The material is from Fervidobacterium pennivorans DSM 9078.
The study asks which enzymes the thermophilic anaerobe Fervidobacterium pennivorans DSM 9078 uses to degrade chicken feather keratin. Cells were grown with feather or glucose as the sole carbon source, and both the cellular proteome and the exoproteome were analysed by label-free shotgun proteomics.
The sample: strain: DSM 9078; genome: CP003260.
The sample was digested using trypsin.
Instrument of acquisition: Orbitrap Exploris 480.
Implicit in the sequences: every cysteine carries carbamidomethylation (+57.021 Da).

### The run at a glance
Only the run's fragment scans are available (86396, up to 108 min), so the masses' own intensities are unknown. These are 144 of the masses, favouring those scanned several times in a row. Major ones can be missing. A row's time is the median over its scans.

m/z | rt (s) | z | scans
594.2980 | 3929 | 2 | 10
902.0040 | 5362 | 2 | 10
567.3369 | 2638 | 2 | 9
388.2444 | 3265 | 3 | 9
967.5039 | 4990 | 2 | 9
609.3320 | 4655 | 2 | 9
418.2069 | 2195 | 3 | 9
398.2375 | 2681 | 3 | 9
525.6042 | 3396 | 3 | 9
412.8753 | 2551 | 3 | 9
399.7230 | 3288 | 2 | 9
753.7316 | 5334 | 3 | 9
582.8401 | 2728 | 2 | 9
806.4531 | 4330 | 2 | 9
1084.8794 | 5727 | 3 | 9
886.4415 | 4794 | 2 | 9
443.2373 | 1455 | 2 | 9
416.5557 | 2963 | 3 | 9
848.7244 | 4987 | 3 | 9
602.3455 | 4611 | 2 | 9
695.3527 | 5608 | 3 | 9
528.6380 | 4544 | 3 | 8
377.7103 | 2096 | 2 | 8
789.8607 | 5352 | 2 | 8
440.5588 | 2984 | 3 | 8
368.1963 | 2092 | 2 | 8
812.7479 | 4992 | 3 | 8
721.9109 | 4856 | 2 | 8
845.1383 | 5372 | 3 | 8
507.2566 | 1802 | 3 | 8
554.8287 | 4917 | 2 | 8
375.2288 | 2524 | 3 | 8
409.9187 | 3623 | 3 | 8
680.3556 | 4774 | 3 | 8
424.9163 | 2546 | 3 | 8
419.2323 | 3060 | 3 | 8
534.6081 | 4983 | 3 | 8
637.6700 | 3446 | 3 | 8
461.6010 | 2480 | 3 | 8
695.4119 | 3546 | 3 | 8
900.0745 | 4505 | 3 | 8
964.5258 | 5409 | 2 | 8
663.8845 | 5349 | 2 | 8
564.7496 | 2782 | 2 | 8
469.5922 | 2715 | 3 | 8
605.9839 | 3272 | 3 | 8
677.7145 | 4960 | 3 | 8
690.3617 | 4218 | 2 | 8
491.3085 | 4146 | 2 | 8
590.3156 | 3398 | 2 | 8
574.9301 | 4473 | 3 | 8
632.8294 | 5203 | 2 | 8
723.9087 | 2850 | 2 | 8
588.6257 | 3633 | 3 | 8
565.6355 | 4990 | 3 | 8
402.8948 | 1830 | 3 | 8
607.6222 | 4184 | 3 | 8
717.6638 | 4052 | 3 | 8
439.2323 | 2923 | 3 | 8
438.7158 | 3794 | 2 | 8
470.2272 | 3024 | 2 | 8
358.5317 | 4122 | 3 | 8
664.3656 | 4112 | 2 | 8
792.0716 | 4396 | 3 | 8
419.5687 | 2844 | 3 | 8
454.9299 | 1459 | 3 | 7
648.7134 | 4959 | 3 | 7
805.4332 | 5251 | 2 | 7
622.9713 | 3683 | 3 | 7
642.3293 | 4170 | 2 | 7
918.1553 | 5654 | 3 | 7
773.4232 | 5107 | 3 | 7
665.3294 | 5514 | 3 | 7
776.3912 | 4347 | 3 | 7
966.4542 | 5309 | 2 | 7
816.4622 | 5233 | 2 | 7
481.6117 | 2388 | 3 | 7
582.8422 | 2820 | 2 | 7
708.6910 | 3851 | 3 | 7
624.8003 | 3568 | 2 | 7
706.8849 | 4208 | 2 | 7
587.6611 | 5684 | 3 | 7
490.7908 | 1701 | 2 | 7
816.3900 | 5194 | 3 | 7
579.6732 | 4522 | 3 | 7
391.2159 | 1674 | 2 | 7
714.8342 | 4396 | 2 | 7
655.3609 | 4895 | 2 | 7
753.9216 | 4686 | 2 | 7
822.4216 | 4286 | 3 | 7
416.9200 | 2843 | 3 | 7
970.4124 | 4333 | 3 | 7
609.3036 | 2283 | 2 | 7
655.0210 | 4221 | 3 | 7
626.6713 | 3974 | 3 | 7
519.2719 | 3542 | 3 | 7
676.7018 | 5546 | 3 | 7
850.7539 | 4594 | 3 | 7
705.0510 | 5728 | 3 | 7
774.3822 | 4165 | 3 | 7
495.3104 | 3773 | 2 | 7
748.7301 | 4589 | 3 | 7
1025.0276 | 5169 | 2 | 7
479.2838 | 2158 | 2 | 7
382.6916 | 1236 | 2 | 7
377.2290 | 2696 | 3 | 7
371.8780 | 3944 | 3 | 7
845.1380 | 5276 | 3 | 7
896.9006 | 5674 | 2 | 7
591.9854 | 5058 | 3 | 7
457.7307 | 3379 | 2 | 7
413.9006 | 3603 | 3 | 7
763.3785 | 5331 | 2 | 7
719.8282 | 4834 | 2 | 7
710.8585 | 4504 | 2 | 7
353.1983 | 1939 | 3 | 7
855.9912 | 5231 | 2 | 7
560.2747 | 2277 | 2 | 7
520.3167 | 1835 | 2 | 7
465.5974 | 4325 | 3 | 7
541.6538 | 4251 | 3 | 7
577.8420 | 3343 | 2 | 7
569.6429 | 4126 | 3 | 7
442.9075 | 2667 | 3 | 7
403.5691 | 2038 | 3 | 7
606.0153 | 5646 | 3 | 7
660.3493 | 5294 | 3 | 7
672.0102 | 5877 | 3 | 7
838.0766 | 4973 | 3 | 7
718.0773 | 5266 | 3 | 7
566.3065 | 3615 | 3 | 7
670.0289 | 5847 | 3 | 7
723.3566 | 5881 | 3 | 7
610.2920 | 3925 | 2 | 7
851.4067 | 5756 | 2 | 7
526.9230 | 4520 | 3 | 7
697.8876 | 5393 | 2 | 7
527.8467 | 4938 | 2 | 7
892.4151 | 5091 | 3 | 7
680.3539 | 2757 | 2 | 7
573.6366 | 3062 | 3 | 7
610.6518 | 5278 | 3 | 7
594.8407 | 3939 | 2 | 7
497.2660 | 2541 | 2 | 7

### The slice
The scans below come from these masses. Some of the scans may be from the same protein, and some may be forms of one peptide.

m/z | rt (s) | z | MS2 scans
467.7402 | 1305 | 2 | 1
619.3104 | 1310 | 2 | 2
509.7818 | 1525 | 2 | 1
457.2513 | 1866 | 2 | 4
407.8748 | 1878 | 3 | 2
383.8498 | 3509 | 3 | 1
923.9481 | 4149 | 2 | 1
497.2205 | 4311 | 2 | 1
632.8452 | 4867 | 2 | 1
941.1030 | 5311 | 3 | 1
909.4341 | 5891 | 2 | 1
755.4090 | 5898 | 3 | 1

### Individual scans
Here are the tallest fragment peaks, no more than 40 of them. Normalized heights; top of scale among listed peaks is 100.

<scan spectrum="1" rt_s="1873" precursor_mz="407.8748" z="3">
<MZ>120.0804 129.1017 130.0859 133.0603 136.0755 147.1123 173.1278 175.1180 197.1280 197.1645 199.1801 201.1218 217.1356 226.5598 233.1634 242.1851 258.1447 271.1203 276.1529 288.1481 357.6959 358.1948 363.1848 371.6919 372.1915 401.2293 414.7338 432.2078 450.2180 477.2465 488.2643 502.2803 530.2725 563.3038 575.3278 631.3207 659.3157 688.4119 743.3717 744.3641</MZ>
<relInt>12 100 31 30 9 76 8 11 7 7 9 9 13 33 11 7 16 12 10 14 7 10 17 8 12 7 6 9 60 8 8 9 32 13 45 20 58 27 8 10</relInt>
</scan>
Best hit: MRLEELSSEK [secure]
Protein: ABC-type maltose transport systems, permease component (Ferpe_0982, H9UC49)
Labelled peaks: {"y1-H2O": 129.1017, "y1-NH3": 130.0859, "y1": 147.1123, "b3^2": 201.1218, "y2-H2O": 258.1447, "b2-NH3": 271.1203, "y2": 276.1529, "b2": 288.1481, "y3": 363.1848, "b3": 401.2293, "y4-H2O": 432.2078, "y4": 450.2180, "a4": 502.2803, "b4": 530.2725, "y5": 563.3038, "a5": 631.3207, "b5": 659.3157}

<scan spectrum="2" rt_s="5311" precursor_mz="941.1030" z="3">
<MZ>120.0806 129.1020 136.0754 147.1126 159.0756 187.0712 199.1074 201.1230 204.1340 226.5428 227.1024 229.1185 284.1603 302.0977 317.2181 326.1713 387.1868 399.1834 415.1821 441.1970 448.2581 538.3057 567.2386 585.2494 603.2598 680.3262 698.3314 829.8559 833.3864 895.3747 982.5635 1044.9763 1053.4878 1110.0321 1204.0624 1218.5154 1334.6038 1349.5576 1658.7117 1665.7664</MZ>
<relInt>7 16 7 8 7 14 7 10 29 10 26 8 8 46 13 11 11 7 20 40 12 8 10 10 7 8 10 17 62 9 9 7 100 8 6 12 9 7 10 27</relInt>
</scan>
Best hit: GEDLSTIPEVDPYAGQRDWEDMIGK [probable]
Protein: ABC-type maltose transport systems, permease component (Ferpe_0982, H9UC49)
Labelled peaks: {"y1-H2O": 129.1020, "immonium Y": 136.0754, "y1": 147.1126, "a2": 159.0756, "b2": 187.0712, "int(PE-CO)": 199.1074, "int(LS)": 201.1230, "y2": 204.1340, "int(PE)": 227.1024, "int(DL)": 229.1185, "b3": 302.0977, "y3": 317.2181, "int(PEV)": 326.1713, "a4": 387.1868, "b4": 415.1821, "int(PEVD)": 441.1970, "y4": 448.2581, "b6-H2O": 585.2494, "b6": 603.2598, "b7-H2O": 698.3314, "y14^2": 833.3864, "y18-NH3^2": 1044.9763, "y18^2": 1053.4878, "y19^2": 1110.0321, "y21^2": 1204.0624, "y11": 1334.6038, "y14": 1665.7664}

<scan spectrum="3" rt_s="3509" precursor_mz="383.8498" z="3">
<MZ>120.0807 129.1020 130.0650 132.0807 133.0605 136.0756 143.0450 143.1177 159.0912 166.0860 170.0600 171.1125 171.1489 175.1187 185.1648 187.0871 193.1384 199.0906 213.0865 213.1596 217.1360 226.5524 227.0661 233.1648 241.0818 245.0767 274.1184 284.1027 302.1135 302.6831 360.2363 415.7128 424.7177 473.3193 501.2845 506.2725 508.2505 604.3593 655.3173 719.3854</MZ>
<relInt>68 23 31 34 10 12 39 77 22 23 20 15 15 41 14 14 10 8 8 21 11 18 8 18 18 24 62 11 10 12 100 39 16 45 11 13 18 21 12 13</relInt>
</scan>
Best hit: DWEDMIGKR [secure]
Protein: ABC-type maltose transport systems, permease component (Ferpe_0982, H9UC49)
Labelled peaks: {"immonium W": 159.0912, "y1": 175.1187, "a2": 274.1184, "b2-H2O": 284.1027, "b2": 302.1135, "y5^2": 302.6831, "y3": 360.2363, "y7-H2O^2": 415.7128, "y7^2": 424.7177, "y4": 473.3193, "y5": 604.3593, "y6": 719.3854}

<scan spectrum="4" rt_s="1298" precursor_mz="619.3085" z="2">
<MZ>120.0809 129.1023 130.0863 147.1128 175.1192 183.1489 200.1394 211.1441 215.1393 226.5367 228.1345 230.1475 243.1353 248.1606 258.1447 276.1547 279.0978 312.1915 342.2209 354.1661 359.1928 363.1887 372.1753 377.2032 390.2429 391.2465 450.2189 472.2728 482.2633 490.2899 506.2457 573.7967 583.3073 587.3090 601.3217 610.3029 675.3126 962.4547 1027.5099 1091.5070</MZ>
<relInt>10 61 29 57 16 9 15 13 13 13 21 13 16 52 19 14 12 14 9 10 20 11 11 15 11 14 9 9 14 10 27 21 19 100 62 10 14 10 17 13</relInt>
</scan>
Relative to scan 1, the neutral mass is about 16.00 Da heavier. The peaks in common include that scan's y1, y2, y3 and y4. Moved by the same mass: that scan's b5 to 675.3126.
Best hit: M(+15.99)RLEELSSEK [secure]
Protein: ABC-type maltose transport systems, permease component (Ferpe_0982, H9UC49)
Labelled peaks: {"y1-H2O": 129.1023, "y1-NH3": 130.0863, "y1": 147.1128, "y2-H2O": 258.1447, "y2": 276.1547, "int(LEE-H2O)": 354.1661, "y3": 363.1887, "int(LEE)": 372.1753, "y4": 450.2189, "precursor-CH4SO^2": 587.3090, "precursor-H2O^2": 610.3029, "b5": 675.3126, "b8": 962.4547, "b9-CH4SO": 1027.5099, "b9": 1091.5070}

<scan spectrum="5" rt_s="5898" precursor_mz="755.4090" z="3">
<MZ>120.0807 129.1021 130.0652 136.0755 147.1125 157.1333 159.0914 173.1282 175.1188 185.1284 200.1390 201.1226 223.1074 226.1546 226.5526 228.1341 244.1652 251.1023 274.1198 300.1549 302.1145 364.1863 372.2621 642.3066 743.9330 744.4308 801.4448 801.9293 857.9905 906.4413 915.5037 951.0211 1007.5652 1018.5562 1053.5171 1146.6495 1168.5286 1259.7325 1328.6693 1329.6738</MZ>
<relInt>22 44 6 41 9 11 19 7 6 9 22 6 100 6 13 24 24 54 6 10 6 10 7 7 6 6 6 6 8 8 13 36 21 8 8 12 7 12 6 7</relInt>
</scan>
Best hit: SYIADIDNIIKELQFEKPK [secure]
Protein: ABC-type maltose transport systems, permease component (Ferpe_0982, H9UC49)
Labelled peaks: {"immonium F": 120.0807, "y1-H2O": 129.1021, "immonium Y": 136.0755, "y1": 147.1125, "int(IA-CO)": 157.1333, "int(IA)": 185.1284, "int(NI-CO)": 200.1390, "a2": 223.1074, "y2-H2O": 226.1546, "int(NI)": 228.1341, "y2": 244.1652, "b2": 251.1023, "int(IAD)": 300.1549, "b3": 364.1863, "y3": 372.2621, "y12^2": 743.9330, "y12^2 13C": 744.4308, "y13^2": 801.4448, "y14^2": 857.9905, "y15^2": 915.5037, "y16^2": 951.0211, "y17^2": 1007.5652, "y8": 1018.5562, "y9": 1146.6495, "y10": 1259.7325}

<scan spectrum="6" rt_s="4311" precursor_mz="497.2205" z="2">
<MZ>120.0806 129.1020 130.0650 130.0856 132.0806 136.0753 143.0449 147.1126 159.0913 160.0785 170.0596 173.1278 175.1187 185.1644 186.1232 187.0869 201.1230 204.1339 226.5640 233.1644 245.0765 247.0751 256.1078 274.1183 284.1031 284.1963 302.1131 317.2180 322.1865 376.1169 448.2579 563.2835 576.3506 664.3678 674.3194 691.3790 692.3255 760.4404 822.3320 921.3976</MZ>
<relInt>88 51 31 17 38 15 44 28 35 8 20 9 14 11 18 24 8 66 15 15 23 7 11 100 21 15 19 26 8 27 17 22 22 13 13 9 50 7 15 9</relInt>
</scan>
Compared with scan 3, the neutral mass is about 156.10 Da lighter. Recurring here: scan 3's b2. Shifted by that mass: scan 3's y3 to 204.1339 (y2 here), y4 to 317.2180 (y3 here), y5 to 448.2579 (y4 here), y6 to 563.2835 (y5 here).
Best hit: DWEDMIGK [secure]
Protein: ABC-type maltose transport systems, permease component (Ferpe_0982, H9UC49)
Labelled peaks: {"y1-H2O": 129.1020, "y1-NH3": 130.0856, "y1": 147.1126, "immonium W": 159.0913, "y2-H2O": 186.1232, "y2": 204.1339, "int(ED)": 245.0765, "int(DM)": 247.0751, "a2": 274.1183, "b2-H2O": 284.1031, "b2": 302.1131, "y3": 317.2180, "int(EDM)": 376.1169, "y4": 448.2579, "y5": 563.2835, "y6-H2O": 674.3194, "y6": 692.3255}

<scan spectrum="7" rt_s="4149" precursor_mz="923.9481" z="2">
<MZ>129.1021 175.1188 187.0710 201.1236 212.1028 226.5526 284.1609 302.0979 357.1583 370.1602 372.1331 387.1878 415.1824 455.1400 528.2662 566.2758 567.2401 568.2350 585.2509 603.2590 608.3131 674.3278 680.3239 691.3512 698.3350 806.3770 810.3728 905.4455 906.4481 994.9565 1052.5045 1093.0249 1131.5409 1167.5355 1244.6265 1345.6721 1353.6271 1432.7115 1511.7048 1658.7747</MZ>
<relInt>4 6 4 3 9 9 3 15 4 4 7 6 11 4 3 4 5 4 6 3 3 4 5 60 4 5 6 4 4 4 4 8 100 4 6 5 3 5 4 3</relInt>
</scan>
Compared with scan 2, this peptide measures about 974.41 Da lighter. Shared peaks include scan 2's b2, b3, b4 and b6. Moved by the same mass, divided by the ion's charge: that scan's y14 to 691.3512 (y6 here), y18^2 to 566.2758 (y10^2 here).
Best hit: GEDLSTIPEVDPYAGQR [secure]
Protein: ABC-type maltose transport systems, permease component (Ferpe_0982, H9UC49)
Labelled peaks: {"y1": 175.1188, "b2": 187.0710, "int(LS)": 201.1236, "b3": 302.0979, "a4": 387.1878, "b4": 415.1824, "y10^2": 566.2758, "b6-H2O": 585.2509, "b6": 603.2590, "y6-NH3": 674.3278, "y6": 691.3512, "b7-H2O": 698.3350, "y7": 806.3770, "y8": 905.4455, "y8 13C": 906.4481, "y10": 1131.5409, "y11": 1244.6265, "y12": 1345.6721, "y13": 1432.7115}

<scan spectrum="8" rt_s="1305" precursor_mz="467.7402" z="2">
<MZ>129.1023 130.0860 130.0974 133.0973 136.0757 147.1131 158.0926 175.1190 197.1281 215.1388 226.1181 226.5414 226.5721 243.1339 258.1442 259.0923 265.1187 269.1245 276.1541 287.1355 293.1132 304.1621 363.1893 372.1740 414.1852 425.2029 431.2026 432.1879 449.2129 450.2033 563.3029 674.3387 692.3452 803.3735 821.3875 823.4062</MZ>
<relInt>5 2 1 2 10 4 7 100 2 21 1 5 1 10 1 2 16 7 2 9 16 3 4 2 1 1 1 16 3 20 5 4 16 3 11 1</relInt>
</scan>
Relative to scan 1, this peptide measures about 287.14 Da lighter. The peaks in common include that scan's y1, y2, y3 and y5. Moved by the same mass: that scan's b4 to 243.1339 (b2 here), b5 to 372.1740 (b3 here).
Best hit: LEELSSEK [secure]
Protein: ABC-type maltose transport systems, permease component (Ferpe_0982, H9UC49)
Labelled peaks: {"y1-H2O": 129.1023, "y1-NH3": 130.0860, "y1": 147.1131, "a2": 215.1388, "b2": 243.1339, "y2-H2O": 258.1442, "y2": 276.1541, "y3": 363.1893, "b3": 372.1740, "y5": 563.3029, "y6-H2O": 674.3387, "y6": 692.3452, "y7-H2O": 803.3735, "y7": 821.3875}

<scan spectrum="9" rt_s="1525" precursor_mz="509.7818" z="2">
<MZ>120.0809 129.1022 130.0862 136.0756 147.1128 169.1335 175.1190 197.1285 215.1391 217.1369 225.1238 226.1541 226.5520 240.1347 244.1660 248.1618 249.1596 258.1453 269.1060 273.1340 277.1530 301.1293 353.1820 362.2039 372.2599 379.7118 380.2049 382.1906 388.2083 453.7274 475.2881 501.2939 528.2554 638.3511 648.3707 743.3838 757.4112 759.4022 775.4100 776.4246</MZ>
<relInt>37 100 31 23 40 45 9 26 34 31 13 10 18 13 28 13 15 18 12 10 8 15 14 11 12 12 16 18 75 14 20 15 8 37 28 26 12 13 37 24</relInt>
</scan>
Compared with scan 5, this peptide measures about 1245.66 Da lighter. Recurring here: scan 5's y1, y2 and y3.
Best hit: ELQFEKPK [secure]
Protein: ABC-type maltose transport systems, permease component (Ferpe_0982, H9UC49)
Labelled peaks: {"immonium F": 120.0809, "y1-H2O": 129.1022, "y1-NH3": 130.0862, "y1": 147.1128, "a2": 215.1391, "b2-H2O": 225.1238, "y2-H2O": 226.1541, "int(EK-H2O)": 240.1347, "y2": 244.1660, "int(EK)": 258.1453, "b3-H2O": 353.1820, "y3": 372.2599, "y6-H2O^2": 379.7118, "y6-NH3^2": 380.2049, "b6^2": 388.2083, "y4": 501.2939, "y5": 648.3707, "y6-NH3": 759.4022, "b6": 775.4100, "y6": 776.4246}
Probable second peptide in the scan: LMHYLNTK (2+, m/z 510.27): y2 248.1618, y3 362.2039, b3 382.1906, y4 475.2881, y5 638.3511

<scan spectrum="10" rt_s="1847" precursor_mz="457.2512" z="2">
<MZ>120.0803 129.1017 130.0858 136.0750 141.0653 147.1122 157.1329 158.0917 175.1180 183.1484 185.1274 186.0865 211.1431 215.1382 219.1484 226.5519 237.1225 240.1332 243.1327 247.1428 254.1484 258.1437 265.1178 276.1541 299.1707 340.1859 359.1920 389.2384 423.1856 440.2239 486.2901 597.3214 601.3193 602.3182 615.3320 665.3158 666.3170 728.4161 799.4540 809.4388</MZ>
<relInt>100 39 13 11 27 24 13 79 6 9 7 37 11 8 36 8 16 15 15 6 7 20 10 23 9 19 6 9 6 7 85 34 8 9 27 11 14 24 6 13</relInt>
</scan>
Best hit: NAIEPLEK [secure]
Protein: ABC-type maltose transport systems, permease component (Ferpe_0982, H9UC49)
Labelled peaks: {"y1-H2O": 129.1017, "y1-NH3": 130.0858, "y1": 147.1122, "int(AI-CO)": 157.1329, "a2": 158.0917, "int(PL-CO)": 183.1484, "int(AI)": 185.1274, "b2": 186.0865, "int(PL)": 211.1431, "int(IE-CO)": 215.1382, "int(IE)": 243.1327, "y2-H2O": 258.1437, "y2": 276.1541, "b3": 299.1707, "int(IEP)": 340.1859, "y3": 389.2384, "y4": 486.2901, "y5-H2O": 597.3214, "y5": 615.3320, "y6": 728.4161, "y7": 799.4540}

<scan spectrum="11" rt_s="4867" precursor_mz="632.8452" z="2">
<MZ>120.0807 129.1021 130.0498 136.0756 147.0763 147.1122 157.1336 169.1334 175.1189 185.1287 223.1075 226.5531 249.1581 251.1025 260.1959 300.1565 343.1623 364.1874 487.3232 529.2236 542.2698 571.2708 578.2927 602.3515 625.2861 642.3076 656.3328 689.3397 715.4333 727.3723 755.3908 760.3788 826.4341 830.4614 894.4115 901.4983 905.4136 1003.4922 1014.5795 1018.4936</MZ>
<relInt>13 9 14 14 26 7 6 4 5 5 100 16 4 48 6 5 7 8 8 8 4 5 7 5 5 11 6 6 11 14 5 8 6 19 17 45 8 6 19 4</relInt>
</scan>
Against scan 5, this peptide measures about 999.53 Da lighter. Recurring here: that scan's b2, b3 and y1. Moved by the same mass: scan 5's y10 to 260.1959 (y2 here).
Best hit: SYIADIDNIIK [secure]
Protein: ABC-type maltose transport systems, permease component (Ferpe_0982, H9UC49)
Labelled peaks: {"y1-H2O": 129.1021, "immonium Y": 136.0756, "y1": 147.1122, "int(IA-CO)": 157.1336, "int(IA)": 185.1287, "a2": 223.1075, "b2": 251.1025, "y2": 260.1959, "int(IAD)": 300.1565, "int(IDN)": 343.1623, "b3": 364.1874, "y4": 487.3232, "y5": 602.3515, "y6": 715.4333, "y7": 830.4614, "y8": 901.4983, "y9": 1014.5795}

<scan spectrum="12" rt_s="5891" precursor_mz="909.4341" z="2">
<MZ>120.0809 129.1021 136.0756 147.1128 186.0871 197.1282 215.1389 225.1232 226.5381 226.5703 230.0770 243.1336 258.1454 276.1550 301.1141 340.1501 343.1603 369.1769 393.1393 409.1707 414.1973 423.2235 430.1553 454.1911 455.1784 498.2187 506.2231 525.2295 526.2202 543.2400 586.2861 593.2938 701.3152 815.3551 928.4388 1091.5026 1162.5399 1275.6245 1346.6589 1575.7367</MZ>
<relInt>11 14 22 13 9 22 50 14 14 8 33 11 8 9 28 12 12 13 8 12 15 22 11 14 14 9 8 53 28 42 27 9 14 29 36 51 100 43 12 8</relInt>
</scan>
Best hit: EIDNAIAYLNDYFEK [secure]
Protein: ABC-type maltose transport systems, permease component (Ferpe_0982, H9UC49)
Labelled peaks: {"immonium F": 120.0809, "y1-H2O": 129.1021, "immonium Y": 136.0756, "y1": 147.1128, "int(NA)": 186.0871, "a2": 215.1389, "b2-H2O": 225.1232, "int(DN)": 230.0770, "b2": 243.1336, "y2-H2O": 258.1454, "y2": 276.1550, "int(DNA)": 301.1141, "b3-H2O": 340.1501, "int(IDN)": 343.1603, "int(NDY)": 393.1393, "int(IDNA)": 414.1973, "y3": 423.2235, "b4-H2O": 454.1911, "b4-NH3": 455.1784, "int(YLND)": 506.2231, "b5-H2O": 525.2295, "b5": 543.2400, "y4": 586.2861, "y5": 701.3152, "y6": 815.3551, "y7": 928.4388, "y8": 1091.5026, "y9": 1162.5399, "y10": 1275.6245, "y11": 1346.6589, "y13": 1575.7367}

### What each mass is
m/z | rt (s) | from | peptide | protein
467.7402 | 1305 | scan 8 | LEELSSEK | ABC-type maltose transport systems, permease component (H9UC49)
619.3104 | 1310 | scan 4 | M(+15.99)RLEELSSEK | ABC-type maltose transport systems, permease component (H9UC49)
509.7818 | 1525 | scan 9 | ELQFEKPK | ABC-type maltose transport systems, permease component (H9UC49)
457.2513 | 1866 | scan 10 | NAIEPLEK | ABC-type maltose transport systems, permease component (H9UC49)
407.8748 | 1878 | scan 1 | MRLEELSSEK | ABC-type maltose transport systems, permease component (H9UC49)
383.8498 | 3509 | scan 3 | DWEDMIGKR | ABC-type maltose transport systems, permease component (H9UC49)
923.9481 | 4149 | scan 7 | GEDLSTIPEVDPYAGQR | ABC-type maltose transport systems, permease component (H9UC49)
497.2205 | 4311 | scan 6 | DWEDMIGK | ABC-type maltose transport systems, permease component (H9UC49)
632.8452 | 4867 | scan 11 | SYIADIDNIIK | ABC-type maltose transport systems, permease component (H9UC49)
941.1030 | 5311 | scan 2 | GEDLSTIPEVDPYAGQRDWEDMIGK | ABC-type maltose transport systems, permease component (H9UC49)
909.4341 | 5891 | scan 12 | EIDNAIAYLNDYFEK | ABC-type maltose transport systems, permease component (H9UC49)
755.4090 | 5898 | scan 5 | SYIADIDNIIKELQFEKPK | ABC-type maltose transport systems, permease component (H9UC49)

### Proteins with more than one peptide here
- Scans 1, 2, 3, 4, 5, 6, 7, 8, 9, 10, 11 and 12: 11 peptides of ABC-type maltose transport systems, permease component (Ferpe_0982, H9UC49). These scans cover residues 113-127, 135-153, 167-192, 194-203 and 208-215 of its 803 residues.